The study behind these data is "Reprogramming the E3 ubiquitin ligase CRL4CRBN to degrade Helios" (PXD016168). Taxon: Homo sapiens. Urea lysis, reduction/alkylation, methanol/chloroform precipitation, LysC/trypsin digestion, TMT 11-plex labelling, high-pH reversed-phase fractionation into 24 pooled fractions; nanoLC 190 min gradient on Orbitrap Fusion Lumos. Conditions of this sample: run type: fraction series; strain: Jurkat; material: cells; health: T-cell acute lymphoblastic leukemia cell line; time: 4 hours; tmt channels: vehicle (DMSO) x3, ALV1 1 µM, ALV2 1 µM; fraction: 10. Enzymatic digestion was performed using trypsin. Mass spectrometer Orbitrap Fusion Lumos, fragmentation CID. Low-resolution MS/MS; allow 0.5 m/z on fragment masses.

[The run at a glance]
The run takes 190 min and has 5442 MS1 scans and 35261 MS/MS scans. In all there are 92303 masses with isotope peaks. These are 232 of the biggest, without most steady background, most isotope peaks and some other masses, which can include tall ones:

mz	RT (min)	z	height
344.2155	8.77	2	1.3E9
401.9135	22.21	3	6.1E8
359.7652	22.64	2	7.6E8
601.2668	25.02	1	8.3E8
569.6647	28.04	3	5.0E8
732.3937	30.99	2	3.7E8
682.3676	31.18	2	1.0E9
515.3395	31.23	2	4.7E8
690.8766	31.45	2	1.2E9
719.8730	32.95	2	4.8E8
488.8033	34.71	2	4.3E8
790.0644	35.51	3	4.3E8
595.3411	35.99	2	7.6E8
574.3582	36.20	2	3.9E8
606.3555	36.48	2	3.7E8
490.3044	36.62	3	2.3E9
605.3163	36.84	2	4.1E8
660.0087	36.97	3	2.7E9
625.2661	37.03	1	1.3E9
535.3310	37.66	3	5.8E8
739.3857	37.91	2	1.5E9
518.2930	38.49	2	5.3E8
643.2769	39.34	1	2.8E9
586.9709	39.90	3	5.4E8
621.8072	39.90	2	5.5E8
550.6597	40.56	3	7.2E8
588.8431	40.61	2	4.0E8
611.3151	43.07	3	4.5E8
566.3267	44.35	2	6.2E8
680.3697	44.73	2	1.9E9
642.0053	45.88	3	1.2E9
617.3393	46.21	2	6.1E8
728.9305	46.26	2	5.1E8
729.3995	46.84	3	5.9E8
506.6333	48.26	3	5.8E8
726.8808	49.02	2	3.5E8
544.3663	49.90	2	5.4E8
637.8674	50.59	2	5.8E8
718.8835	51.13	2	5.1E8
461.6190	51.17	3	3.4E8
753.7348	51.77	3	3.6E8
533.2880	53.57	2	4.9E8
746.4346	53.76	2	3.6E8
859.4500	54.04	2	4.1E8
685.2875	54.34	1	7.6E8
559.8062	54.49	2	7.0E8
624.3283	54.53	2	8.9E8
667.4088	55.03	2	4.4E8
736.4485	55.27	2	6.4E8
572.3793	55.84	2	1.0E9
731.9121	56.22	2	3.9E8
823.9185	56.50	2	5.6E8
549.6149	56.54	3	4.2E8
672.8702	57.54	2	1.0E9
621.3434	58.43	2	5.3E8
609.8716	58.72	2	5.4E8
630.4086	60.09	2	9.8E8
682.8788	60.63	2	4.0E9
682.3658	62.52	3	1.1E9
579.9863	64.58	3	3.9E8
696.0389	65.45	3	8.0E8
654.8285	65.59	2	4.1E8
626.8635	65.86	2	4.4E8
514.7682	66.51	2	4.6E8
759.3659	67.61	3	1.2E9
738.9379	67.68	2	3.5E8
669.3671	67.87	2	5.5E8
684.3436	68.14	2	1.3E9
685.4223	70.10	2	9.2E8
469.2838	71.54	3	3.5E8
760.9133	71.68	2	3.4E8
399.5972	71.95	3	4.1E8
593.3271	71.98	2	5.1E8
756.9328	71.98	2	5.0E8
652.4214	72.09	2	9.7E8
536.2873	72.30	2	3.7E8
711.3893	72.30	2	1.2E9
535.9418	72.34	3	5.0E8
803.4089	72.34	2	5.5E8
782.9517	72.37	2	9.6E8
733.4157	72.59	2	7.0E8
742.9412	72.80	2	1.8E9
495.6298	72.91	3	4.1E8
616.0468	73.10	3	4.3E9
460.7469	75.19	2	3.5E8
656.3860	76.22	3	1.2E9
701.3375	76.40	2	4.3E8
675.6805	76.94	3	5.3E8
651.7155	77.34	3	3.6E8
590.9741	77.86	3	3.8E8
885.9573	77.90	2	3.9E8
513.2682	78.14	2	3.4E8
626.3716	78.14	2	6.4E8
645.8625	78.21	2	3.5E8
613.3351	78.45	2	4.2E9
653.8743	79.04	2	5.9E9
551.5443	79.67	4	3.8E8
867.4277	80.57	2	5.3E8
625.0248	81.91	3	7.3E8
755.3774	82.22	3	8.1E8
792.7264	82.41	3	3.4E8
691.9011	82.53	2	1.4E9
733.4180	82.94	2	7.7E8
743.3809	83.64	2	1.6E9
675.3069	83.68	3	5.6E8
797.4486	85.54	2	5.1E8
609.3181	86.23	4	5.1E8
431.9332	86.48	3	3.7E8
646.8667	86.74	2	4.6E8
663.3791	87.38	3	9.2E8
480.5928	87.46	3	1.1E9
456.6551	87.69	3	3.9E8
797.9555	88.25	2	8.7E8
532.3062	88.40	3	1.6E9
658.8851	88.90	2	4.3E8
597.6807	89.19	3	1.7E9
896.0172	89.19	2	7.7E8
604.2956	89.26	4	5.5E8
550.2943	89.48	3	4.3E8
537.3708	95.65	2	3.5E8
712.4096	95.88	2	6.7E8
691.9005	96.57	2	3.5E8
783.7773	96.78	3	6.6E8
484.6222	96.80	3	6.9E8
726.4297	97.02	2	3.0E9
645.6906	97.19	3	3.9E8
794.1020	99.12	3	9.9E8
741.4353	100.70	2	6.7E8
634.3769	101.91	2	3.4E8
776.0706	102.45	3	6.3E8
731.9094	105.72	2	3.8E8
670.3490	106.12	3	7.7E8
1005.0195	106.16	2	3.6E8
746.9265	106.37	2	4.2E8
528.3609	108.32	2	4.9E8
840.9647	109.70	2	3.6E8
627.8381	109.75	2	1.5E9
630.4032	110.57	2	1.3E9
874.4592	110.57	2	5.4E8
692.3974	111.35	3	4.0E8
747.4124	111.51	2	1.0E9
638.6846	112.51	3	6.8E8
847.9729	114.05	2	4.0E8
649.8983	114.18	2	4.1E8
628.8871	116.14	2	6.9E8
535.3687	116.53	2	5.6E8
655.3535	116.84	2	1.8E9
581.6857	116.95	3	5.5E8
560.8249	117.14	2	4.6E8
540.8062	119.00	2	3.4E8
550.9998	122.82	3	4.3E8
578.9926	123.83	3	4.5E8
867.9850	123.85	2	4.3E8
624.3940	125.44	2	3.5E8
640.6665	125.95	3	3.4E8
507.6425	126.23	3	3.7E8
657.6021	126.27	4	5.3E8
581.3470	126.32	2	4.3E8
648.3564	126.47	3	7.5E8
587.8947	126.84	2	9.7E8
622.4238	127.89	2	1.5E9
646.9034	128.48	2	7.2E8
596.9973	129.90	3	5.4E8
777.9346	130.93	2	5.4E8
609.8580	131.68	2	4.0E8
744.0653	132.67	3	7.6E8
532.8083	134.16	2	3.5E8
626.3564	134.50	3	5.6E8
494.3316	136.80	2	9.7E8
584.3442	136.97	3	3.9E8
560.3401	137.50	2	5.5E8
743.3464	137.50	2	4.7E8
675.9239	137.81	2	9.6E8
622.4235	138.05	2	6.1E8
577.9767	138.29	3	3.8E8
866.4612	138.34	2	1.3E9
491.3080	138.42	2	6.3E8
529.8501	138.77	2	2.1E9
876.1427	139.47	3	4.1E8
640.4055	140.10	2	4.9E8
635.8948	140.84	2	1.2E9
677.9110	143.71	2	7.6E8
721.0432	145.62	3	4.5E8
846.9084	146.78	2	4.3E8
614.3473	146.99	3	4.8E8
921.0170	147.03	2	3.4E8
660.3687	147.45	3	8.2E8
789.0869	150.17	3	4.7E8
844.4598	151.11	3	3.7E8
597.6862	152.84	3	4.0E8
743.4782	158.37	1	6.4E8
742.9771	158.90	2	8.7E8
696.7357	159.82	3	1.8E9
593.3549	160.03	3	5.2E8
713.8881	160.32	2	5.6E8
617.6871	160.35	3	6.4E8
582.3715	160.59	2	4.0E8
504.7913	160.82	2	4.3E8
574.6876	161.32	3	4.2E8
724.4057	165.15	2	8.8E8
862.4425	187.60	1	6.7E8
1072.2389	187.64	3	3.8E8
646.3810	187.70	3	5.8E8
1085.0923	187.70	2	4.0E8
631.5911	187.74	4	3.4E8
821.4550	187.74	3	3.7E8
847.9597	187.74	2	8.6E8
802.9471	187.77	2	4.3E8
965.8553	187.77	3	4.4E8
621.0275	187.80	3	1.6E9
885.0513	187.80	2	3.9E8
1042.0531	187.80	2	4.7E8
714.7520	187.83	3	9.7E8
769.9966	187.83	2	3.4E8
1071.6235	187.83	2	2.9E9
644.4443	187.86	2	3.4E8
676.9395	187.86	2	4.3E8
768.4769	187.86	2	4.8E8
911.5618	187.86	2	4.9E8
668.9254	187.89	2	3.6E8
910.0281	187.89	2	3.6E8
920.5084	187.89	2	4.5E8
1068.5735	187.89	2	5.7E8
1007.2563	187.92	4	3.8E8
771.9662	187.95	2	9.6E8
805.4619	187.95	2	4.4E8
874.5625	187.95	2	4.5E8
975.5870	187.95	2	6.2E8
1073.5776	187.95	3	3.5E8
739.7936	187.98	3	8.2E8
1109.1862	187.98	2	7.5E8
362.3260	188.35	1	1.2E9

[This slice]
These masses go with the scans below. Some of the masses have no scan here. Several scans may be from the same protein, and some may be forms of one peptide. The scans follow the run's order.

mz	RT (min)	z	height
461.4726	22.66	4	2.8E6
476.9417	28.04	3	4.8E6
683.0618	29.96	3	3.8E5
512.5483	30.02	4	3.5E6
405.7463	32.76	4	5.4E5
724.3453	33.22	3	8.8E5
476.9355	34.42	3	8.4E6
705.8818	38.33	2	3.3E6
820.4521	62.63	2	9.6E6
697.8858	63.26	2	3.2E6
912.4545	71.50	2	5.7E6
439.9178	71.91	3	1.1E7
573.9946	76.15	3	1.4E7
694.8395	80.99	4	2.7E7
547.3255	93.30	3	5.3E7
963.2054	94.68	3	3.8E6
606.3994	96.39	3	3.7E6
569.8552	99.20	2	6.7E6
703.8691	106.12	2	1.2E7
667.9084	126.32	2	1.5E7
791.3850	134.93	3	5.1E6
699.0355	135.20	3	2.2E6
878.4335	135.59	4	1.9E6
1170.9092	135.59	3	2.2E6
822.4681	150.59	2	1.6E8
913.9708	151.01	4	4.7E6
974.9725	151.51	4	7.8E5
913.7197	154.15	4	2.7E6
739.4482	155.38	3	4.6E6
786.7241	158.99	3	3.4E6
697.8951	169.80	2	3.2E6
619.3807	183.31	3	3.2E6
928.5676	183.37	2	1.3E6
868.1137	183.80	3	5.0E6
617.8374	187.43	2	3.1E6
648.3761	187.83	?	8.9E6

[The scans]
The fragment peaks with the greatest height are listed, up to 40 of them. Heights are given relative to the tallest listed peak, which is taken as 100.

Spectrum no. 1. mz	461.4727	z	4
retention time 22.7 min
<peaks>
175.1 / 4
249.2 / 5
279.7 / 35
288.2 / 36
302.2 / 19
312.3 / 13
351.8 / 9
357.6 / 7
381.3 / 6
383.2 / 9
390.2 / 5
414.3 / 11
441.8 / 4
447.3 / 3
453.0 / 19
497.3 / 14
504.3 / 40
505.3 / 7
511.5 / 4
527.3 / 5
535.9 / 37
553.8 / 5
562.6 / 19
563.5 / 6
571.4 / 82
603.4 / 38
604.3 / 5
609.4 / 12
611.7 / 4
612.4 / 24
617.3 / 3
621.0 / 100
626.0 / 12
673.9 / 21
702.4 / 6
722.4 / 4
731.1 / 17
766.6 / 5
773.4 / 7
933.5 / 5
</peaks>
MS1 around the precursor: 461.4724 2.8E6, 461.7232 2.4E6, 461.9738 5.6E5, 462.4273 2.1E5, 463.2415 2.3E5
Marked peaks: 175.1 y1+, 312.3 y2+, 383.2 y3+, 497.3 y4+, 249.2 y4++, 933.5 y7+, 571.4 y9++, 381.3 y9+++, 621.0 y10++, 414.3 y10+++, 390.2 b1+, 504.3 b2+, 603.4 b3+, 302.2 b3++, 702.4 b4+, 609.4 b8++, 673.9 b9++, 731.1 b10++, 766.6 b11++, 351.8 b4++ or y8-H2O+++, 535.9 y8++ or b7++, 562.6 y9-H2O++ or y9-NH3++, 505.3 b2+ isotope, 604.3 b3+ isotope
Interpretation: [+229.1629]-C[+57.0215]NVVAHC[+57.0215]FENAHR
Est. probability: 0.99
Source protein: DNA topoisomerase 3-beta-1 (TOP3B, O95985)

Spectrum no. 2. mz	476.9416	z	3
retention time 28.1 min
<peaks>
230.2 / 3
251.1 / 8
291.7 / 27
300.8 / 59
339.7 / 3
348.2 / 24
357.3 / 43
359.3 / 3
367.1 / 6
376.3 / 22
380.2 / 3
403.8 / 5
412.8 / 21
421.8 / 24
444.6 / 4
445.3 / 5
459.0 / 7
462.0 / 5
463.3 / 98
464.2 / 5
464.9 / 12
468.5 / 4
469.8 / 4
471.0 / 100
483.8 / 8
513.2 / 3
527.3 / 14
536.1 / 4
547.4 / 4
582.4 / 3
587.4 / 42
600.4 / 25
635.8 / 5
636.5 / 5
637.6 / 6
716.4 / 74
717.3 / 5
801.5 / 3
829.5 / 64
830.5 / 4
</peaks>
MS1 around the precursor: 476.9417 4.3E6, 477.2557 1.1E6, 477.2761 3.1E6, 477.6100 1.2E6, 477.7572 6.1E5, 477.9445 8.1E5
Marked peaks: 376.3 y1+, 463.3 y2+, 600.4 y3+, 300.8 y3++, 357.3 y4++, 421.8 y5++, 536.1 y7++, 587.4 b3+, 716.4 b4+, 829.5 b5+, 483.8 b6++, 445.3 y2-H2O+, 582.4 y3-H2O+, 348.2 y4-H2O++, 412.8 y5-H2O++, 471.0 precursor-H2O+++, 464.2 y2+ isotope, 717.3 b4+ isotope, 830.5 b5+ isotope
Interpretation: [+229.1629]-EIDEIHSK[+229.1629]
Est. probability: 0.99
Source protein: E3 ubiquitin-protein ligase RAD18 (RAD18, Q9NS91)

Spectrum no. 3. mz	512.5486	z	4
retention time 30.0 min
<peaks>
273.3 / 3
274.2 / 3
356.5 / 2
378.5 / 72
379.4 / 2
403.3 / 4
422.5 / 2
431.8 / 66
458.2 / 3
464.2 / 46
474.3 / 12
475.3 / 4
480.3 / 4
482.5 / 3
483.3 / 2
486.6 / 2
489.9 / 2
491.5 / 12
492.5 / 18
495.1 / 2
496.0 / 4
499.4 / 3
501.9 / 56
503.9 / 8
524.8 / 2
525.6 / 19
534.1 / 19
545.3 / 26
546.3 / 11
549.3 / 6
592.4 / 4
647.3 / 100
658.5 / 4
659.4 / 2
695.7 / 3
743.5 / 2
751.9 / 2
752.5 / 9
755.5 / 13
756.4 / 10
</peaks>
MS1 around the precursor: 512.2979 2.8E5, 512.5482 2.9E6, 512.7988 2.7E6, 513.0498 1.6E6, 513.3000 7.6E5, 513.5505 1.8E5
Marked peaks: 403.3 y3+, 474.3 y4+, 545.3 y5+, 273.3 y5++, 658.5 y6+, 755.5 y7+, 378.5 y7++, 491.5 y9++, 534.1 b6++, 647.3 b8++, 431.8 b8+++, 464.2 b9+++, 501.9 b10+++, 525.6 b11+++, 475.3 y4+ isotope, 546.3 y5+ isotope, 659.4 y6+ isotope
Interpretation: [+229.1629]-HK[+229.1629]PGSTPEPIAAEVR
Est. probability: 0.99
Source protein: Kinetochore-associated protein 1 (KNTC1, P50748)

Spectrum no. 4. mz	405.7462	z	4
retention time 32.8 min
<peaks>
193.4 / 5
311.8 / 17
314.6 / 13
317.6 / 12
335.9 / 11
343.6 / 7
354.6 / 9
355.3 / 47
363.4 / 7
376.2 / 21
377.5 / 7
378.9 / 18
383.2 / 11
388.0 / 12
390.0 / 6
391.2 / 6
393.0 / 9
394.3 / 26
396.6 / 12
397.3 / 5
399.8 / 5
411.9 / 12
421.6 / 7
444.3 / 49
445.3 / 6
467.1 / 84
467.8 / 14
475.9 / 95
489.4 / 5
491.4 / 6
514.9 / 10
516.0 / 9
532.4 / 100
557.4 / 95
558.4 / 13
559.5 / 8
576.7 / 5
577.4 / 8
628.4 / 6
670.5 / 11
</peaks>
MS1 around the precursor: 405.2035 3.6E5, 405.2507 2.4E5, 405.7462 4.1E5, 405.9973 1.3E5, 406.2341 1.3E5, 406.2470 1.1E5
Marked peaks: 376.2 y1+, 491.4 y2+, 628.4 y3+, 383.2 y4++, 411.9 y5++, 475.9 y6++, 317.6 y6+++, 532.4 y7++, 355.3 y7+++, 393.0 y8+++, 444.3 b2+, 557.4 b3+, 670.5 b4+, 399.8 b5++, 445.3 b2+ isotope, 558.4 b3+ isotope
Interpretation: [+229.1629]-TLLLQGHHDK[+229.1629]
Est. probability: 0.99
Source protein: WD repeat and FYVE domain-containing protein 1 (WDFY1, Q8IWB7)

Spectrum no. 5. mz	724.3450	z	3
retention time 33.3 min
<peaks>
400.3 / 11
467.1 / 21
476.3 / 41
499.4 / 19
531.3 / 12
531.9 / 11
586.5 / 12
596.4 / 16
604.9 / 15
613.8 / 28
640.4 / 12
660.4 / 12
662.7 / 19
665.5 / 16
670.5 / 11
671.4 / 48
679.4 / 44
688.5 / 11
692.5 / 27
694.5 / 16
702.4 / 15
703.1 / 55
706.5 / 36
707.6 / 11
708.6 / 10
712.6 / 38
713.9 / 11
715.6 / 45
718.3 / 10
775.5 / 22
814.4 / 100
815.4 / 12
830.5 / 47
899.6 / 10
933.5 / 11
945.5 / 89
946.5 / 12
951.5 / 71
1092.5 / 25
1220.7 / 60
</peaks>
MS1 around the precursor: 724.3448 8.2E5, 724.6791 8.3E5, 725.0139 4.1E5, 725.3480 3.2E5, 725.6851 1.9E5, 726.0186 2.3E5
Marked peaks: 640.4 y5+, 814.4 y7+, 951.5 y8+, 476.3 y8++, 613.8 y10++, 671.4 y11++, 400.3 b2+, 499.4 b3+, 586.5 b4+, 715.6 b5+, 830.5 b6+, 945.5 b7+, 1092.5 b8+, 1220.7 b9+, 679.4 b10++, 933.5 y8-H2O+, 531.3 y9-H2O++, 604.9 y10-H2O++, 670.5 b10-H2O++, 713.9 b11-H2O++, 718.3 precursor-H2O+++, 815.4 y7+ isotope, 946.5 b7+ isotope
Interpretation: [+229.1629]-AVVSEDDFQHSSNSTYR
Est. probability: 0.99
Source protein: Equilibrative nucleoside transporter 3 (SLC29A3, Q9BZD2)

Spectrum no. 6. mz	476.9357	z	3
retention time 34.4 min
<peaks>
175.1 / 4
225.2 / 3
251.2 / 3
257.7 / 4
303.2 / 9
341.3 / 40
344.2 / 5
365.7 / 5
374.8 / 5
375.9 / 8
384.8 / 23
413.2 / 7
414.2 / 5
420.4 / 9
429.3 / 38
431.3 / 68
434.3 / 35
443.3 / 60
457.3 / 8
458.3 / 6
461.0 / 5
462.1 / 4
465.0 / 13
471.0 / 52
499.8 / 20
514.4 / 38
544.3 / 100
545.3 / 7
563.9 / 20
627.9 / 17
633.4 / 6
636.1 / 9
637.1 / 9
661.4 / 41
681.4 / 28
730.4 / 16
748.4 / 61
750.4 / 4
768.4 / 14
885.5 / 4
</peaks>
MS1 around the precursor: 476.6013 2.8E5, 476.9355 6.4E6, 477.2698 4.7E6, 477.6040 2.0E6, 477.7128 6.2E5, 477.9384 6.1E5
Marked peaks: 175.1 y1+, 303.2 y2+, 431.3 y3+, 544.3 y4+, 681.4 y5+, 341.3 y5++, 768.4 y6+, 384.8 y6++, 344.2 b1+, 457.3 b2+, 514.4 b3+, 661.4 b4+, 748.4 b5+, 374.8 b5++, 885.5 b6+, 443.3 b6++, 499.8 b7++, 563.9 b8++, 627.9 b9++, 413.2 y3-H2O+, 750.4 y6-H2O+, 375.9 y6-H2O++, 730.4 b5-H2O+, 365.7 b5-H2O++, 434.3 b6-H2O++, 429.3 a2+, 633.4 a4+, 471.0 precursor-H2O+++, 545.3 y4+ isotope
Interpretation: [+229.1629]-NIGFSHLQQR
Est. probability: 0.99
Source protein: Fanconi anemia group D2 protein (FANCD2, Q9BXW9)

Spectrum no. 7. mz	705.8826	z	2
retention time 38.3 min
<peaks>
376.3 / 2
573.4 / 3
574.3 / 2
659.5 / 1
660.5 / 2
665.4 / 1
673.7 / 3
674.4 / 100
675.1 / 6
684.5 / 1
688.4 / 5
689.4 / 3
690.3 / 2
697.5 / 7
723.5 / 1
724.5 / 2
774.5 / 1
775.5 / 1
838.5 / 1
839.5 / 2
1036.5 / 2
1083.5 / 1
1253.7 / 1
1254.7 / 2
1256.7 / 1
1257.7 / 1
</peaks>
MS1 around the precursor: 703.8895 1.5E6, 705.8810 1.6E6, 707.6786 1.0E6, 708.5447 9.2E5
Marked peaks: 376.3 y1+, 573.4 b3+, 688.4 b4+
Interpretation: [+229.1629]-VEDDISM[+15.9949]K[+229.1629]
Est. probability: 0.90
Source protein: Protein TASOR 2 (TASOR2, Q5VWN6)

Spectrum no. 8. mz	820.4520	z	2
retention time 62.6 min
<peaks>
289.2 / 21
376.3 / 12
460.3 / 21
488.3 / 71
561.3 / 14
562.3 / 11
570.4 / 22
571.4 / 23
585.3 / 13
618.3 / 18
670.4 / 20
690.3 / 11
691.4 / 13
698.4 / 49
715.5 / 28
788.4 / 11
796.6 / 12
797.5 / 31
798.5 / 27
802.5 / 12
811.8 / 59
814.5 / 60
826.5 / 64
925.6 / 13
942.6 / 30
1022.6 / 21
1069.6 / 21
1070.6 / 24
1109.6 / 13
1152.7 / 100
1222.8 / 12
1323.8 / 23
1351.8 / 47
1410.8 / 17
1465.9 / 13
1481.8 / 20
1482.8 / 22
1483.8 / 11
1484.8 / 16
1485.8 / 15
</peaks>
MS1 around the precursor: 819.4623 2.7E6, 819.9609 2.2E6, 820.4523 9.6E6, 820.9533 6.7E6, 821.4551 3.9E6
Marked peaks: 289.2 y2+, 618.3 y5+, 814.5 y7+, 942.6 y8+, 1152.7 y10+, 1323.8 y12+, 488.3 b3+, 585.3 b4+, 698.4 b5+, 826.5 b6+, 1022.6 b8+, 1109.6 b9+, 1222.8 b10+, 1351.8 b11+, 1465.9 b12+, 796.6 y7-H2O+, 925.6 y8-NH3+, 460.3 a3+, 670.4 a5+, 811.8 precursor-H2O++
Interpretation: [+229.1629]-SGNPLQPVSIENR
Est. probability: 0.99
Source protein: Protein TASOR 2 (TASOR2, Q5VWN6)

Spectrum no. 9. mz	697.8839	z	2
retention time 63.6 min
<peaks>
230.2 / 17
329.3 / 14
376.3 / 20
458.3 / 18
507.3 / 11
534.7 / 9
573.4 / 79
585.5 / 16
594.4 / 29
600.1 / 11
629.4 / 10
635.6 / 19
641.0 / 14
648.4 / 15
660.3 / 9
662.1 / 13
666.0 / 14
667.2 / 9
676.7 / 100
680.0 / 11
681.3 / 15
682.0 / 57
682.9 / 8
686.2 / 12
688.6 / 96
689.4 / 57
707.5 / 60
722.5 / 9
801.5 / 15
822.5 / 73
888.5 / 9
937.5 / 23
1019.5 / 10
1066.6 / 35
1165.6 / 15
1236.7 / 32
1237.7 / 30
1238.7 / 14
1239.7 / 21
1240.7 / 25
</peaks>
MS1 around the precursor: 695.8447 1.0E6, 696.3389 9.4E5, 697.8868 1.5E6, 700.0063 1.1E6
Marked peaks: 376.3 y1+, 507.3 y2+, 594.4 y3+, 707.5 y4+, 822.5 y5+, 937.5 y6+, 1066.6 y7+, 329.3 b1+, 458.3 b2+, 573.4 b3+, 801.5 b5+, 888.5 b6+, 1019.5 b7+, 688.6 precursor-H2O++
Interpretation: [+229.1629]-VEDDISMK[+229.1629]
Est. probability: 0.99
Source protein: Protein TASOR 2 (TASOR2, Q5VWN6)

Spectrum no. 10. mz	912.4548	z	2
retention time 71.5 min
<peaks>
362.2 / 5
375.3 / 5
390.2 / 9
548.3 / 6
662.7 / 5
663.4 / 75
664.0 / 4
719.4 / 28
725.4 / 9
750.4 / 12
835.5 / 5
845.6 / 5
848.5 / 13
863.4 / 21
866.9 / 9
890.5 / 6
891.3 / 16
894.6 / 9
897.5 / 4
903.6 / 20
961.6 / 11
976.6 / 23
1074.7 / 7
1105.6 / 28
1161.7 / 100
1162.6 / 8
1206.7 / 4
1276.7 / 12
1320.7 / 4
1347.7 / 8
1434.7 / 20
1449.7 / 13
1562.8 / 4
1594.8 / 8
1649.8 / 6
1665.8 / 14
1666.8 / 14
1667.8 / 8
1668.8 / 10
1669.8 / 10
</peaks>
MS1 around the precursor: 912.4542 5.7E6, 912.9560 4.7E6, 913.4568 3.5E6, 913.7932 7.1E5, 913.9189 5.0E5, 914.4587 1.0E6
Marked peaks: 375.3 y3+, 719.4 y6+, 848.5 y7+, 961.6 y8+, 1074.7 y9+, 1161.7 y10+, 1276.7 y11+, 1347.7 y12+, 1434.7 y13+, 390.2 b1+, 548.3 b3+, 663.4 b4+, 750.4 b5+, 863.4 b6+, 976.6 b7+, 1105.6 b8+, 1206.7 b9+, 1320.7 b10+, 1449.7 b11+, 1562.8 b12+, 1649.8 b13+, 845.6 b6-H2O+, 362.2 a1+, 835.5 a6+, 903.6 precursor-H2O++, 1162.6 y10+ isotope
Interpretation: [+229.1629]-C[+57.0215]SADSLLETNEISR
Est. probability: 0.99
Source protein: Protein TASOR 2 (TASOR2, Q5VWN6)

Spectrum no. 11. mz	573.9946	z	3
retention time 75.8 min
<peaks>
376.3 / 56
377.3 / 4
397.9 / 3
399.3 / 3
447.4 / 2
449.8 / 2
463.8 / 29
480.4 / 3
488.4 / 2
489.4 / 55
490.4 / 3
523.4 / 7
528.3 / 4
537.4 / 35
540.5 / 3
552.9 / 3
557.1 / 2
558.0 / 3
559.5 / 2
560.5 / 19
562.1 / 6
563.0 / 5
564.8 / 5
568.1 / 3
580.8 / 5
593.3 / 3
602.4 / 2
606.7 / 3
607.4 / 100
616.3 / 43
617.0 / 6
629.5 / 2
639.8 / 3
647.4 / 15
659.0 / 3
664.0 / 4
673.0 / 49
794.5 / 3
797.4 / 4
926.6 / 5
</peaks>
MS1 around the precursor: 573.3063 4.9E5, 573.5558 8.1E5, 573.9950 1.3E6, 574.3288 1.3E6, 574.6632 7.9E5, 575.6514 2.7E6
Marked peaks: 376.3 y1+, 489.4 y2+, 560.5 y3+, 647.4 y4+, 794.5 y5+, 397.9 y5++, 480.4 b2+, 797.4 b5+, 399.3 b5++, 926.6 b6+, 463.8 b6++, 537.4 b7++, 580.8 b8++, 616.3 b9++, 673.0 b10++, 629.5 y4-H2O+, 607.4 b9-H2O++, 377.3 y1+ isotope, 490.4 y2+ isotope
Interpretation: [+229.1629]-HITSEEFSALK[+229.1629]
Est. probability: 0.99
Source protein: Phosphatidylinositol-3,5-bisphosphate 3-phosphatase MTMR14 (MTMR14, Q8NCE2)

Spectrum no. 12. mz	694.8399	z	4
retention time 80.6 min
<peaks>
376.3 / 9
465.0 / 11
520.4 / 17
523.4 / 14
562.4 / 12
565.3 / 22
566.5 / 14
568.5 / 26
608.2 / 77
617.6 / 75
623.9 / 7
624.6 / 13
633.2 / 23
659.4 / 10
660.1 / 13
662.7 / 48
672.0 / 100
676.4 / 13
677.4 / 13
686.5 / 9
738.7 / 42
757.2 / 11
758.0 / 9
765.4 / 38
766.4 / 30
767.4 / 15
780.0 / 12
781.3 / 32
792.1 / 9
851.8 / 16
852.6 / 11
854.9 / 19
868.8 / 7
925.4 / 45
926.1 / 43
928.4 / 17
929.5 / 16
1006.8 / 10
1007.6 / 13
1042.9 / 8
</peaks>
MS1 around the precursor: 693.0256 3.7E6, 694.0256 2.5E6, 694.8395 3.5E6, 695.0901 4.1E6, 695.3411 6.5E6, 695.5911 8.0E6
Marked peaks: 565.3 y4+, 765.4 y6+, 928.4 y7+, 465.0 y7++, 660.1 y11++, 757.2 y13++, 676.4 b4+, 633.2 b9++, 851.8 b14++, 925.4 b15++, 1006.8 b16++, 623.9 b9-H2O++
Interpretation: [+229.1629]-FVAEQVSHHPPVSGFYAEC[+57.0215]TER
Est. probability: 0.90
Source protein: Oxysterol-binding protein-related protein 11 (OSBPL11, Q9BXB4)

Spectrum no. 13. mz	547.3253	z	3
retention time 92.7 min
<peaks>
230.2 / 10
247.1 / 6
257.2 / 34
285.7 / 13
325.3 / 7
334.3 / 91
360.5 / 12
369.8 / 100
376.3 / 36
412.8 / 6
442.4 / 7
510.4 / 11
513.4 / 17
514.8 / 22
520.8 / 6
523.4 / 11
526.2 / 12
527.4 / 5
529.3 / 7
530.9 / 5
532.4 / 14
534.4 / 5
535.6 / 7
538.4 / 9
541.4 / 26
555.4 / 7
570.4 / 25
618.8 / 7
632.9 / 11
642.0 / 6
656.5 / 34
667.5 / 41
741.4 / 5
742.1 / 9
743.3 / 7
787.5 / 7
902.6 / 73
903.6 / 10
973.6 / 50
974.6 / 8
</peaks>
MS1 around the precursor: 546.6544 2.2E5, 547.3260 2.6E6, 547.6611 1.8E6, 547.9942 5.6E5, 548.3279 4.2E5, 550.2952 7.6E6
Marked peaks: 376.3 y1+, 513.4 y2+, 257.2 y2++, 570.4 y3+, 285.7 y3++, 667.5 y4+, 334.3 y4++, 369.8 y5++, 442.4 b2+, 787.5 b5+, 902.6 b6+, 973.6 b7+, 632.9 b10++, 555.4 b9-H2O++, 656.5 b4+ or y10++, 541.4 precursor-H2O+++, 903.6 b6+ isotope, 974.6 b7+ isotope
Interpretation: [+229.1629]-VITLMDAPGHK[+229.1629]
Est. probability: 0.99
Source protein: HBS1-like protein (HBS1L, Q9Y450)

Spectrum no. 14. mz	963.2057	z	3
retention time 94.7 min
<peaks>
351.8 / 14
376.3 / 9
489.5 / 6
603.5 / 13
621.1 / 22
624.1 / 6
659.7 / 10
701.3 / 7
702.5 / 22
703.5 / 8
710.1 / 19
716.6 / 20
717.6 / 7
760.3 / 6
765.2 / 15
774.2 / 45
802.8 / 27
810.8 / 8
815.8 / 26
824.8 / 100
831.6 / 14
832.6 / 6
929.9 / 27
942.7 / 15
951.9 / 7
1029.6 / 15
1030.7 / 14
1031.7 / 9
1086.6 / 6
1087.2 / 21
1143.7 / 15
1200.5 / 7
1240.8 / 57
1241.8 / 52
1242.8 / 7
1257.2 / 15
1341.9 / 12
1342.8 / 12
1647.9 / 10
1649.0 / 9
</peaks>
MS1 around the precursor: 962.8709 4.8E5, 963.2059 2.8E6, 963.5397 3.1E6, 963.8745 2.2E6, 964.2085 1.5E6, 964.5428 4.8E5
Marked peaks: 376.3 y1+, 489.5 y2+, 603.5 y3+, 716.6 y4+, 831.6 y5+, 1030.7 y7+, 1143.7 y8+, 1240.8 y9+, 621.1 y9++, 1341.9 y10+, 702.5 b2+, 351.8 b2++, 624.1 b8++, 659.7 b9++, 710.1 b10++, 774.2 b11++, 1647.9 b12+, 824.8 b12++, 929.9 b14++, 1086.6 b17++, 1200.5 b19++, 942.7 y6-NH3+, 765.2 b11-H2O++, 815.8 b12-H2O++, 703.5 b2+ isotope, 717.6 y4+ isotope, 832.6 y5+ isotope, 1031.7 y7+ isotope, 1241.8 y9+ isotope, 1342.8 y10+ isotope, 1649.0 b12+ isotope
Interpretation: [+229.1629]-K[+229.1629]DPESSGSATQTPLAQDINIK[+229.1629]
Est. probability: 0.99
Source protein: Mastermind-like protein 1 (MAML1, Q92585)

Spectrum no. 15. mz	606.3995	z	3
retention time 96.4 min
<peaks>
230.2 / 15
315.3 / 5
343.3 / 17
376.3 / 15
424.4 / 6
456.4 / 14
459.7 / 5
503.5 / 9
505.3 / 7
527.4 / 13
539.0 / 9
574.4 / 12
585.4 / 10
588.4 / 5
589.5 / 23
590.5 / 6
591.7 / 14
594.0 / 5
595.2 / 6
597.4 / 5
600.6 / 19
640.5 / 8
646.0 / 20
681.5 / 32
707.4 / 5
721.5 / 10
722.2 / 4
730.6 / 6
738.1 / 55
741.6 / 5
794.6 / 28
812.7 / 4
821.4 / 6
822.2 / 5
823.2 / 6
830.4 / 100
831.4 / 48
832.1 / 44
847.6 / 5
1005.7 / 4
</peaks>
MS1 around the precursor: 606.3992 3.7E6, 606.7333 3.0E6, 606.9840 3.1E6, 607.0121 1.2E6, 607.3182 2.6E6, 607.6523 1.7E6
Marked peaks: 376.3 y1+, 847.6 y3+, 424.4 y3++, 1005.7 y5+, 503.5 y5++, 539.0 y6++, 589.5 y7++, 646.0 y8++, 681.5 y9++, 738.1 y10++, 343.3 b1+, 456.4 b2+, 527.4 b3+, 640.5 b4+, 741.6 b5+, 812.7 b6+, 721.5 b10++, 794.6 b6-H2O+, 315.3 a1+, 600.6 precursor-H2O+++
Interpretation: [+229.1629]-LIALTASANK[+229.1629]K[+229.1629]
Est. probability: 0.99
Source protein: Kinetochore-associated protein 1 (KNTC1, P50748)

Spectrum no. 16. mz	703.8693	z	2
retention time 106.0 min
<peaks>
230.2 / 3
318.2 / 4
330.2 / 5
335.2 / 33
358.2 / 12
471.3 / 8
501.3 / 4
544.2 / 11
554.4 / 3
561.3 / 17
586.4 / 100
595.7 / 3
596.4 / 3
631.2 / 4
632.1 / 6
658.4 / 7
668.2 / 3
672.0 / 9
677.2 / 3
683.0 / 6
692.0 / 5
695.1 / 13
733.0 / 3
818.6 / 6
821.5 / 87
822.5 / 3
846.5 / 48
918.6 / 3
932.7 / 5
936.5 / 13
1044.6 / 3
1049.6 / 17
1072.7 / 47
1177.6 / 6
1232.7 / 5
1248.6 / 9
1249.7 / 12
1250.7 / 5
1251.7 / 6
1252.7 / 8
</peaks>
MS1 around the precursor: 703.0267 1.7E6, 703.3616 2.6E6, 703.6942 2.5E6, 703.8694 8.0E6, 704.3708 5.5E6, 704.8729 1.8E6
Marked peaks: 335.2 y2+, 561.3 y4+, 821.5 y6+, 936.5 y7+, 1049.6 y8+, 358.2 b1+, 471.3 b2+, 586.4 b3+, 846.5 b5+, 1072.7 b7+, 1232.7 b8+, 318.2 y2-NH3+, 544.2 y4-NH3+, 330.2 a1+, 818.6 a5+, 1044.6 a7+, 695.1 precursor-H2O++, 822.5 y6+ isotope
Interpretation: [+229.1629]-QLDLFPEC[+57.0215]R
Est. probability: 0.99
Source protein: EKC/KEOPS complex subunit TPRKB (TPRKB, Q9Y3C4)

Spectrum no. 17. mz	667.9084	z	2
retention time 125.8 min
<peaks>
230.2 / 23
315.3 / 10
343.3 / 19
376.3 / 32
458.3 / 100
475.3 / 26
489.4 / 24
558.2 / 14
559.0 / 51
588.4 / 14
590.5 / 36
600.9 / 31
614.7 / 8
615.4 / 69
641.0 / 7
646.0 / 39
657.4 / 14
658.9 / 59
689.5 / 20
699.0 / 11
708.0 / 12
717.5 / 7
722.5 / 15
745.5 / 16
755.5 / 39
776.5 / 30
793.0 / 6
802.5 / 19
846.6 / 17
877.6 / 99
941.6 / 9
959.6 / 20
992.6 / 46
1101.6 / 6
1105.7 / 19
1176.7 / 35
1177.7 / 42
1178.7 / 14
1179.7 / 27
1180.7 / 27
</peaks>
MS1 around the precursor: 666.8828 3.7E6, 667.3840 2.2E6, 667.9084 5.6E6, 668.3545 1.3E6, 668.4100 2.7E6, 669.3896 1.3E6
Marked peaks: 376.3 y1+, 489.4 y2+, 590.5 y3+, 776.5 y4+, 877.6 y5+, 992.6 y6+, 343.3 b1+, 458.3 b2+, 745.5 b4+, 846.6 b5+, 959.6 b6+, 941.6 b6-H2O+, 315.3 a1+, 717.5 a4+, 658.9 precursor-H2O++
Interpretation: [+229.1629]-LDTWTLK[+229.1629]
Est. probability: 0.99
Source protein: Myocyte-specific enhancer factor 2D (MEF2D, Q14814)

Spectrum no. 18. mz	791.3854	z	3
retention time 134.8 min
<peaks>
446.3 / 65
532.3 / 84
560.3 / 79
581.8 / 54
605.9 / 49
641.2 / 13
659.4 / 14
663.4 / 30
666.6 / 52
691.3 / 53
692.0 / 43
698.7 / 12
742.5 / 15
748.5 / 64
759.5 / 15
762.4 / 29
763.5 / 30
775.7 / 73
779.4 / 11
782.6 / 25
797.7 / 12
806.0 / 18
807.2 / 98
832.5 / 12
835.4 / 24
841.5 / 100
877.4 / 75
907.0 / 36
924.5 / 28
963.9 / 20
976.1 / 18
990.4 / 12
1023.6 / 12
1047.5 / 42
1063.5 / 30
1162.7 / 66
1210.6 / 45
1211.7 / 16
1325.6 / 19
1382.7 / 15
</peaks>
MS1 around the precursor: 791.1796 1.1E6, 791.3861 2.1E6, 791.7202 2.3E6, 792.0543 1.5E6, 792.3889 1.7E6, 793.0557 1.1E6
Marked peaks: 446.3 y4+, 560.3 y5+, 691.3 y6+, 762.4 y7+, 877.4 y8+, 990.4 y9+, 1047.5 y10+, 1210.6 y11+, 605.9 y11++, 763.5 b5+, 1063.5 b8+, 1162.7 b9+, 1325.6 b10+, 663.4 b10++, 1382.7 b11+, 692.0 b11++, 841.5 b14++, 907.0 b15++, 963.9 b16++, 832.5 b14-H2O++, 1211.7 y11+ isotope
Interpretation: [+229.1629]-ETFGVN[+0.9840]NAVYGIDAMNPSSR
Est. probability: 0.75
Competing matches: [+229.1629]-ETFGVNN[+0.9840]AVYGIDAMNPSSR - 0.20
Same sequence; the site is what is uncertain.
Source protein: Eukaryotic translation initiation factor 3 subunit J (EIF3J, O75822)

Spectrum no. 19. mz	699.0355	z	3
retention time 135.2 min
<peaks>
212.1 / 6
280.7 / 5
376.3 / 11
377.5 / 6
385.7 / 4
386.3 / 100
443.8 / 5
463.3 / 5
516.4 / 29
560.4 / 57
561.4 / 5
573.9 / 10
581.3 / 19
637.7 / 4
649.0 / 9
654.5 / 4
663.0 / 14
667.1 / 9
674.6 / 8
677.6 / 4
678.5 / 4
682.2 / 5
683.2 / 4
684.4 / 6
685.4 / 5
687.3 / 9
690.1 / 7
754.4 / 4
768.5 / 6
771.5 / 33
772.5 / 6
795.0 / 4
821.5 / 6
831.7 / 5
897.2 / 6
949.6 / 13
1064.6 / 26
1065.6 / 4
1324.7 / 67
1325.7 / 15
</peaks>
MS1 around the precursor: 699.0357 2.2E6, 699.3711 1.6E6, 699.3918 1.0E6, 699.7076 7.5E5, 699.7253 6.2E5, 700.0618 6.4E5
Marked peaks: 376.3 y1+, 463.3 y2+, 560.4 y3+, 280.7 y3++, 674.6 y4+, 771.5 y5+, 386.3 y5++, 516.4 y7++, 573.9 y8++, 821.5 b4+, 949.6 b5+, 1064.6 b6+, 581.3 b7++, 1324.7 b8+, 663.0 b8++, 768.5 b10++, 754.4 y5-NH3+, 561.4 y3+ isotope, 772.5 y5+ isotope, 1065.6 b6+ isotope, 1325.7 b8+ isotope
Interpretation: [+229.1629]-EWYLQDPYPNPSK[+229.1629]
Est. probability: 0.99
Source protein: Homeobox protein SIX6 (SIX6, O95475) (or a close relative)

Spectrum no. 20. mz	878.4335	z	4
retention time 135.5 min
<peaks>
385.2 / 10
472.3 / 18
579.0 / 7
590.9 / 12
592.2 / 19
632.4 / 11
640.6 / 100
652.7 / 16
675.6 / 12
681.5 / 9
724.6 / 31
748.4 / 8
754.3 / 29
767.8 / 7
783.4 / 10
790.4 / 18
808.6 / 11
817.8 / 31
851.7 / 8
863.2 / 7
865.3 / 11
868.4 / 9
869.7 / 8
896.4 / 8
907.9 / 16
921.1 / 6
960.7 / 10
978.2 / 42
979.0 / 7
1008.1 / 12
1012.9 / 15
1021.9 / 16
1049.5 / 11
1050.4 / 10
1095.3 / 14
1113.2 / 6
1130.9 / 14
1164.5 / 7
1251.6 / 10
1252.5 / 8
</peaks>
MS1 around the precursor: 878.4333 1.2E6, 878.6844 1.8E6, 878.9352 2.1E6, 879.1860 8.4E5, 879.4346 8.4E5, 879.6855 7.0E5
Marked peaks: 385.2 y3+, 472.3 y4+, 632.4 y5+, 790.4 y7+, 1049.5 y10+, 1164.5 y11+, 1251.6 y12+, 590.9 b6++, 640.6 b7++, 724.6 b9++, 817.8 b11++, 868.4 b12++, 978.2 b14++, 1021.9 b15++, 1095.3 b16++, 1130.9 b17++, 1252.5 y12+ isotope
Interpretation: [+229.1629]-K[+229.1629]YSDVEVPASVTGYSFASDGDSGTC[+57.0215]SPLR
Est. probability: 0.99
Source protein: Alpha-adducin (ADD1, P35611)

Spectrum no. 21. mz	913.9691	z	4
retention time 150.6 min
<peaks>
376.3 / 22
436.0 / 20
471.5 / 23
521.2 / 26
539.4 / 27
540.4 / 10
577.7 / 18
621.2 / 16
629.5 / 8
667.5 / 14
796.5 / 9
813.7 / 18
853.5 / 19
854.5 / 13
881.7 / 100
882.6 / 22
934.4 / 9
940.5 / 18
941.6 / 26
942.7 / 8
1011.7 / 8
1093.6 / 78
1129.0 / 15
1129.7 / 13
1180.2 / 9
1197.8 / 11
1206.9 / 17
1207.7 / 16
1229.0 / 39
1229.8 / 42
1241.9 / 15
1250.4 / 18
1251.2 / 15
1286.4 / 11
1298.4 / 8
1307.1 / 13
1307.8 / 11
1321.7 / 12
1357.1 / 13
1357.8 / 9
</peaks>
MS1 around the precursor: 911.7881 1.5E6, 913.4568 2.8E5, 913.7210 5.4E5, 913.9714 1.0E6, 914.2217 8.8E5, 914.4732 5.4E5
Marked peaks: 376.3 y1+, 539.4 y2+, 667.5 y3+, 853.5 y5+, 940.5 y6+, 1011.7 y7+, 1206.9 y20++, 1250.4 y21++, 1307.1 y22++, 629.5 b4+, 813.7 b6+, 436.0 b7++, 941.6 b8+, 1129.0 b20++, 1229.0 b22++, 1286.4 b23++, 1321.7 b24++, 796.5 y4+ or b6-NH3+, 1357.1 b25++ or y23++, 540.4 y2+ isotope, 854.5 y5+ isotope, 942.7 b8+ isotope
Interpretation: [+229.1629]-GTLQLAGAVISPSDEDSHTFTVN[+0.9840]AASGEQYK[+229.1629]
Est. probability: 0.55
Competing matches: [+229.1629]-GTLQLAGAVISPSDEDSHTFTVNAASGEQYK[+229.1629] at M+1 - 0.10; something unlisted - 0.35
Deamidation and a 13C precursor both add about 1 Da.
Source protein: Oxysterol-binding protein-related protein 11 (OSBPL11, Q9BXB4), if the peptide is right

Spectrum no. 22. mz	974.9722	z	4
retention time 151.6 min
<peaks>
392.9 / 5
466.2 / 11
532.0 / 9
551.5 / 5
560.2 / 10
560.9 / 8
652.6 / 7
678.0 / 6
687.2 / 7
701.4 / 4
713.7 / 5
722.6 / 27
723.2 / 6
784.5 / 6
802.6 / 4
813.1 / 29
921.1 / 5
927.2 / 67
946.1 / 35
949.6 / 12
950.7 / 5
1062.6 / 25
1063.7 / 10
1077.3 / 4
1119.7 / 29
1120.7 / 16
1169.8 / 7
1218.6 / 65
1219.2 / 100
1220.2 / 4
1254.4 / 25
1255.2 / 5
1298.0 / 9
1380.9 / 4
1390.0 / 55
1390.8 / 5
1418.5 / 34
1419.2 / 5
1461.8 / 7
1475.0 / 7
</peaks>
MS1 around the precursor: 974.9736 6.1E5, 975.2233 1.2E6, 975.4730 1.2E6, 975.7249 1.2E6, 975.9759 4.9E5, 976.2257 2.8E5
Marked peaks: 1077.3 y20++, 1218.6 y23++, 813.1 y23+++, 1254.4 y24++, 1298.0 y25++, 1390.0 y27++, 927.2 y27+++, 1418.5 y28++, 946.1 y28+++, 1475.0 y29++, 701.4 b6+, 802.6 b7+, 949.6 b8+, 1062.6 b9+, 532.0 b9++, 1119.7 b10+, 1461.8 b14+, 1169.8 y23-H3PO4++, 784.5 b7-H2O+, 1419.2 b28-H2O++, 950.7 b8+ isotope, 1063.7 b9+ isotope
Interpretation: [+229.1629]-AGSAGQTFLGPSSAPVSTDS[+79.9663]PSLGGSQTLFHTSGQPR
Est. probability: 0.35
Competing matches: [+229.1629]-AGSAGQTFLGPSSAPVSTDSPSLGGSQTLFHTS[+79.9663]GQPR - 0.20; [+229.1629]-AGSAGQTFLGPSSAPVSTDSPSLGGS[+79.9663]QTLFHTSGQPR - 0.10; [+229.1629]-AGSAGQTFLGPSSAPVSTDSPS[+79.9663]LGGSQTLFHTSGQPR - 0.10; something unlisted - 0.25
Same sequence; the site is what is uncertain.
Source protein: Mastermind-like protein 1 (MAML1, Q92585), if the peptide is right

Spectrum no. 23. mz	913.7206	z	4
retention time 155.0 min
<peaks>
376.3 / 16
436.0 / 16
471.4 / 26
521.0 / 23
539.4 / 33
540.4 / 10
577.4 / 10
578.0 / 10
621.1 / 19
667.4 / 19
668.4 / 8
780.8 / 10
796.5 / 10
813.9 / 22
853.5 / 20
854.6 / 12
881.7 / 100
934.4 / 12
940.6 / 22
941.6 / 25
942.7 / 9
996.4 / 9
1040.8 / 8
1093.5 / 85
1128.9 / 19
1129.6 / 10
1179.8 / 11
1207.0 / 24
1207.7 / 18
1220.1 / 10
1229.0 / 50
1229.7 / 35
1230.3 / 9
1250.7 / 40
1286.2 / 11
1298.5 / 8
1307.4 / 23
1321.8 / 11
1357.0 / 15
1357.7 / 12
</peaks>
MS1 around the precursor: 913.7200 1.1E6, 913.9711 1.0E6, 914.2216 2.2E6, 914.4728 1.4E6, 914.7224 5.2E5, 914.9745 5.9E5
Marked peaks: 376.3 y1+, 539.4 y2+, 667.4 y3+, 796.5 y4+, 853.5 y5+, 940.6 y6+, 1207.0 y20++, 436.0 b7++, 941.6 b8+, 1040.8 b9+, 521.0 b9++, 621.1 b11++, 1128.9 b20++, 1229.0 b22++, 1357.0 b25++, 1298.5 y22-NH3++, 540.4 y2+ isotope, 668.4 y3+ isotope, 854.6 y5+ isotope, 942.7 b8+ isotope
Interpretation: [+229.1629]-GTLQLAGAVISPSDEDSHTFTVNAASGEQYK[+229.1629]
Est. probability: 0.90
Source protein: Oxysterol-binding protein-related protein 11 (OSBPL11, Q9BXB4)

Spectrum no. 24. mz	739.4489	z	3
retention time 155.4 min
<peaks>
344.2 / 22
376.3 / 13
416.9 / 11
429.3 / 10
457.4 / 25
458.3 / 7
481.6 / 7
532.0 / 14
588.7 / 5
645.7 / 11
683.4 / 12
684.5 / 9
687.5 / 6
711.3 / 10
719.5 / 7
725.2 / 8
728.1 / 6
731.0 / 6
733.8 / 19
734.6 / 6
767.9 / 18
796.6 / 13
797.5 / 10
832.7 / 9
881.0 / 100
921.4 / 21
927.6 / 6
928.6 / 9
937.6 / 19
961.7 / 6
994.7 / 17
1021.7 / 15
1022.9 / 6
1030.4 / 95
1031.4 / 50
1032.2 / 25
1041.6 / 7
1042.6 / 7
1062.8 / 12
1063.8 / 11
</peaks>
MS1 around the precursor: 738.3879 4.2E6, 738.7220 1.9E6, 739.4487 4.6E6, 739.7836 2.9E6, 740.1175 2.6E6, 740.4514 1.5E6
Marked peaks: 376.3 y1+, 832.7 y3+, 416.9 y3++, 961.7 y4+, 481.6 y4++, 1062.8 y5+, 532.0 y5++, 588.7 y6++, 645.7 y7++, 711.3 y8++, 767.9 y9++, 937.6 y12++, 344.2 b1+, 457.4 b2+, 683.4 b4+, 796.6 b5+, 927.6 b6+, 1041.6 b7+, 921.4 b12++, 429.3 a2+, 458.3 b2+ isotope
Interpretation: [+229.1629]-NLPEIMNITEVK[+229.1629]K[+229.1629]
Est. probability: 0.99
Source protein: EKC/KEOPS complex subunit TPRKB (TPRKB, Q9Y3C4)

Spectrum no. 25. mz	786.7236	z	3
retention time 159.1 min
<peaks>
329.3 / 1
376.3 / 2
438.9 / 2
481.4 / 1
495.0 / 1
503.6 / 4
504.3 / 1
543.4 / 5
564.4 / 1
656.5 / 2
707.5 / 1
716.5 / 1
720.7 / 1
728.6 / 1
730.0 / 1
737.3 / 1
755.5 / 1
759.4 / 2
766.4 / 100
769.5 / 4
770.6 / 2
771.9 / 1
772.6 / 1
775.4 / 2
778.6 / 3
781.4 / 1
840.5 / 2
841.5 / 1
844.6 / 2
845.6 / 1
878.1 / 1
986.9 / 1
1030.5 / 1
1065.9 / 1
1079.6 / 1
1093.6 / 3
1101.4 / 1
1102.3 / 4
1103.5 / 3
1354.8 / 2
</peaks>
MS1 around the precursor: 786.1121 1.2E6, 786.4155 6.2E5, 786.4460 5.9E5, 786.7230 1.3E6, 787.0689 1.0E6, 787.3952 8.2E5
Marked peaks: 503.6 y8++, 769.5 b5+, 840.5 b6+, 770.6 b5+ isotope, 841.5 b6+ isotope
Interpretation: [+229.1629]-ASFAYAWVLDETGEERER
Est. probability: 0.75
Competing matches: something unlisted - 0.25
Source protein: HBS1-like protein (HBS1L, Q9Y450), if the peptide is right

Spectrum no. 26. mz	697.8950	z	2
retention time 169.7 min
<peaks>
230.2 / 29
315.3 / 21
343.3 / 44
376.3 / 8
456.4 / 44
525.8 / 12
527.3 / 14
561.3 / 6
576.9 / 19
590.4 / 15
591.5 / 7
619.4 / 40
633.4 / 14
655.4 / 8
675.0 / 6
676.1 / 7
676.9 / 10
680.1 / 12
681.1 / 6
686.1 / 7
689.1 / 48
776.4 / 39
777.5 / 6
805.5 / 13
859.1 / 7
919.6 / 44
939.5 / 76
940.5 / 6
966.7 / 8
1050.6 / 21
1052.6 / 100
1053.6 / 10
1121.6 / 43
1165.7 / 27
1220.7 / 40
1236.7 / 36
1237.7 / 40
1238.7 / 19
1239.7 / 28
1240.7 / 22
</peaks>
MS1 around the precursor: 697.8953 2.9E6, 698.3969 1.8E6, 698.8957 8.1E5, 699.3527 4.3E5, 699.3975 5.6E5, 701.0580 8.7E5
Marked peaks: 590.4 y5+, 776.4 y6+, 939.5 y7+, 1052.6 y8+, 343.3 b1+, 456.4 b2+, 619.4 b3+, 805.5 b4+, 919.6 b5+, 1050.6 b6+, 1121.6 b7+, 1220.7 b8+, 315.3 a1+, 689.1 precursor-H2O++, 940.5 y7+ isotope, 1053.6 y8+ isotope
Interpretation: [+229.1629]-LLYWNMAVR
Est. probability: 0.99
Source protein: Fanconi anemia group D2 protein (FANCD2, Q9BXW9)

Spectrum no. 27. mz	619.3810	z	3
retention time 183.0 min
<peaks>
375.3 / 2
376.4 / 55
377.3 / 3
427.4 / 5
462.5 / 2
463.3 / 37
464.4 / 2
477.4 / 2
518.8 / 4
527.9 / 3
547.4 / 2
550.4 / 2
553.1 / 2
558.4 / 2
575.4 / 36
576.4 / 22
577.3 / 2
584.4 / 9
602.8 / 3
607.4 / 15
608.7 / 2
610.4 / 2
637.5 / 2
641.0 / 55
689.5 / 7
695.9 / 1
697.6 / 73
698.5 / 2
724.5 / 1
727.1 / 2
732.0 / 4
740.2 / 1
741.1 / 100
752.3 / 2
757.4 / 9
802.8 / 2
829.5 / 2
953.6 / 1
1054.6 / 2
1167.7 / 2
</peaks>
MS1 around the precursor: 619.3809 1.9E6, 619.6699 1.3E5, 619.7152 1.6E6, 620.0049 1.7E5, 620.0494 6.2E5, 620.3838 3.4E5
Marked peaks: 376.4 y1+, 463.3 y2+, 576.4 y3+, 689.5 y4+, 550.4 y8++, 757.4 b5+, 953.6 b7+, 477.4 b7++, 1054.6 b8+, 527.9 b8++, 1167.7 b9+, 584.4 b9++, 641.0 b10++, 697.6 b11++, 741.1 b12++, 518.8 b8-H2O++, 575.4 b9-H2O++, 732.0 b12-H2O++, 377.3 y1+ isotope, 464.4 y2+ isotope, 577.3 y3+ isotope
Interpretation: [+229.1629]-GDNLQPVTLILSK[+229.1629]
Est. probability: 0.99
Source protein: Protein TASOR 2 (TASOR2, Q5VWN6)

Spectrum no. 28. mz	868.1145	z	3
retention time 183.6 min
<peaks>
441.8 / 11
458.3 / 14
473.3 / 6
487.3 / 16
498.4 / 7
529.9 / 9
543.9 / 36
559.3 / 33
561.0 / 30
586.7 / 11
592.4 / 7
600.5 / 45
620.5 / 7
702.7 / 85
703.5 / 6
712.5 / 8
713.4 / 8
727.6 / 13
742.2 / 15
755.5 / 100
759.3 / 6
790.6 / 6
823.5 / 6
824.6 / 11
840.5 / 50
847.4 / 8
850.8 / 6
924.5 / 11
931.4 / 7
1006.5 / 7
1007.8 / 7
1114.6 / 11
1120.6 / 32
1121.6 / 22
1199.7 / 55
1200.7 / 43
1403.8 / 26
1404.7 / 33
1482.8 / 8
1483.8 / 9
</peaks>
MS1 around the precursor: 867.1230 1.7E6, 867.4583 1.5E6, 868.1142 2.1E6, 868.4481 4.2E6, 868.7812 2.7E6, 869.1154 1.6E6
Marked peaks: 592.4 y3+, 823.5 y5+, 924.5 y6+, 1120.6 y8+, 561.0 y8++, 1403.8 y10+, 702.7 y10++, 759.3 y11++, 458.3 b2+, 543.9 b7++, 1199.7 b8+, 600.5 b8++, 1482.8 b10+, 742.2 b10++, 790.6 b11++, 487.3 y2-H2O+ or b6++, 1121.6 y8+ isotope, 1200.7 b8+ isotope, 1483.8 b10+ isotope
Interpretation: [+229.1629]-LDHSMC[+57.0215]IIPWPVTC[+57.0215]ASEK[+229.1629]
Est. probability: 0.99
Source protein: Rab9 effector protein with kelch motifs (RABEPK, Q7Z6M1)

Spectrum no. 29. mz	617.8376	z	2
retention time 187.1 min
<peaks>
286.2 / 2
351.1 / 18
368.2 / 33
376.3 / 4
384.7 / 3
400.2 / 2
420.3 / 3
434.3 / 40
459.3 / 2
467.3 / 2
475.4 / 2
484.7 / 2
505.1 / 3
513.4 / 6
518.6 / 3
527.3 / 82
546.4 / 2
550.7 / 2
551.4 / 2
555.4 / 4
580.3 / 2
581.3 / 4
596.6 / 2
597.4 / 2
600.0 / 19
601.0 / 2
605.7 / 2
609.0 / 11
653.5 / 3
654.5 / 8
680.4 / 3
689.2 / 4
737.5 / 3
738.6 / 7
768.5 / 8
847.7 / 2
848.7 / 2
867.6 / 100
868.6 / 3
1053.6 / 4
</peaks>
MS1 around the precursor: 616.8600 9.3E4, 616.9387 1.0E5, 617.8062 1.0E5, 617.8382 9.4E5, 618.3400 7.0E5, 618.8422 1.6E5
Marked peaks: 368.2 y2+, 467.3 y3+, 581.3 y4+, 680.4 y5+, 555.4 b3+, 654.5 b4+, 768.5 b5+, 867.6 b6+, 1053.6 b7+, 351.1 y2-NH3+, 527.3 a3+, 609.0 precursor-H2O++, 868.6 b6+ isotope
Interpretation: [+229.1629]-DPIVNVWY
Est. probability: 0.99
Source protein: Eukaryotic translation initiation factor 3 subunit I (EIF3I, Q13347)

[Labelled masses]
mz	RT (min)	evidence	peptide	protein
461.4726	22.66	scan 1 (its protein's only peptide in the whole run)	[+229.1629]-C[+57.0215]NVVAHC[+57.0215]FENAHR	TOP3B (rests on one peptide)
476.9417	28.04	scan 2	[+229.1629]-EIDEIHSK[+229.1629]	RAD18
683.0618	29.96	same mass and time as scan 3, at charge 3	[+229.1629]-HK[+229.1629]PGSTPEPIAAEVR	KNTC1
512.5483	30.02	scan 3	[+229.1629]-HK[+229.1629]PGSTPEPIAAEVR	KNTC1
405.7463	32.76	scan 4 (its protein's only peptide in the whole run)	[+229.1629]-TLLLQGHHDK[+229.1629]	WDFY1 (rests on one peptide)
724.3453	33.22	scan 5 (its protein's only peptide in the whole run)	[+229.1629]-AVVSEDDFQHSSNSTYR	SLC29A3 (rests on one peptide)
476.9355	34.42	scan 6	[+229.1629]-NIGFSHLQQR	FANCD2
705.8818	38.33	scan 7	[+229.1629]-VEDDISM[+15.9949]K[+229.1629]	TASOR2
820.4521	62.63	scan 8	[+229.1629]-SGNPLQPVSIENR	TASOR2
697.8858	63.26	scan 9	[+229.1629]-VEDDISMK[+229.1629]	TASOR2
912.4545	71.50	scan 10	[+229.1629]-C[+57.0215]SADSLLETNEISR	TASOR2
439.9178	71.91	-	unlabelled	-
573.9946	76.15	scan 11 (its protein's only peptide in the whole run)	[+229.1629]-HITSEEFSALK[+229.1629]	MTMR14 (rests on one peptide)
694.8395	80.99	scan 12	[+229.1629]-FVAEQVSHHPPVSGFYAEC[+57.0215]TER	OSBPL11
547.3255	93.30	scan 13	[+229.1629]-VITLMDAPGHK[+229.1629]	HBS1L
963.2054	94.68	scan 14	[+229.1629]-K[+229.1629]DPESSGSATQTPLAQDINIK[+229.1629]	MAML1
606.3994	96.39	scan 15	[+229.1629]-LIALTASANK[+229.1629]K[+229.1629]	KNTC1
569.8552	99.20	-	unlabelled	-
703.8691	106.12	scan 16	[+229.1629]-QLDLFPEC[+57.0215]R	TPRKB
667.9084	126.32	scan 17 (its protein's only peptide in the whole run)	[+229.1629]-LDTWTLK[+229.1629]	MEF2D (rests on one peptide)
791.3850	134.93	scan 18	[+229.1629]-ETFGVN[+0.9840]NAVYGIDAMNPSSR (site uncertain)	EIF3J
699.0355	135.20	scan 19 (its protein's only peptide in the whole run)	[+229.1629]-EWYLQDPYPNPSK[+229.1629]	SIX6 (or a close relative) (rests on one peptide)
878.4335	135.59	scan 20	[+229.1629]-K[+229.1629]YSDVEVPASVTGYSFASDGDSGTC[+57.0215]SPLR	ADD1
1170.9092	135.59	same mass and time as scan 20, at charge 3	[+229.1629]-K[+229.1629]YSDVEVPASVTGYSFASDGDSGTC[+57.0215]SPLR	ADD1
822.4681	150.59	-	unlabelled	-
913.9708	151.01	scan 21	[+229.1629]-GTLQLAGAVISPSDEDSHTFTVN[+0.9840]AASGEQYK[+229.1629] (uncertain)	OSBPL11, if the peptide is right
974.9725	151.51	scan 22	[+229.1629]-AGSAGQTFLGPSSAPVSTDS[+79.9663]PSLGGSQTLFHTSGQPR (only a guess)	MAML1, if the peptide is right
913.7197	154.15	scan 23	[+229.1629]-GTLQLAGAVISPSDEDSHTFTVNAASGEQYK[+229.1629]	OSBPL11
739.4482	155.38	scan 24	[+229.1629]-NLPEIMNITEVK[+229.1629]K[+229.1629]	TPRKB
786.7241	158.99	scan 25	[+229.1629]-ASFAYAWVLDETGEERER (uncertain)	HBS1L, if the peptide is right
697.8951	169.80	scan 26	[+229.1629]-LLYWNMAVR	FANCD2
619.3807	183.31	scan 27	[+229.1629]-GDNLQPVTLILSK[+229.1629]	TASOR2
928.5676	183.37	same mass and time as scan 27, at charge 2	[+229.1629]-GDNLQPVTLILSK[+229.1629]	TASOR2
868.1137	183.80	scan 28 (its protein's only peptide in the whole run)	[+229.1629]-LDHSMC[+57.0215]IIPWPVTC[+57.0215]ASEK[+229.1629]	RABEPK (rests on one peptide)
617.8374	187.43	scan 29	[+229.1629]-DPIVNVWY	EIF3I
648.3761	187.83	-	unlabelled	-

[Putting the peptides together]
- Scans 3 and 15: 2 peptides of Kinetochore-associated protein 1 (KNTC1, P50748). These scans cover residues 319-329 and 1030-1044 of its 2209 residues.
- Scans 6 and 26: 2 peptides of Fanconi anemia group D2 protein (FANCD2, Q9BXW9). These scans cover residues 998-1007 and 1265-1273 of its 1451 residues.
- Scans 7, 8, 9, 10 and 27: 4 peptides of Protein TASOR 2 (TASOR2, Q5VWN6). These scans cover residues 169-176, 847-860, 1361-1373 and 1548-1560 of its 2430 residues.
- Scans 12 and 23: 2 peptides of Oxysterol-binding protein-related protein 11 (OSBPL11, Q9BXB4). These scans cover residues 104-134 and 504-525 of its 747 residues. Scan 21 may belong here too.
- Scans 16 and 24: 2 peptides of EKC/KEOPS complex subunit TPRKB (TPRKB, Q9Y3C4). These scans cover residues 6-14 and 135-147 of its 175 residues.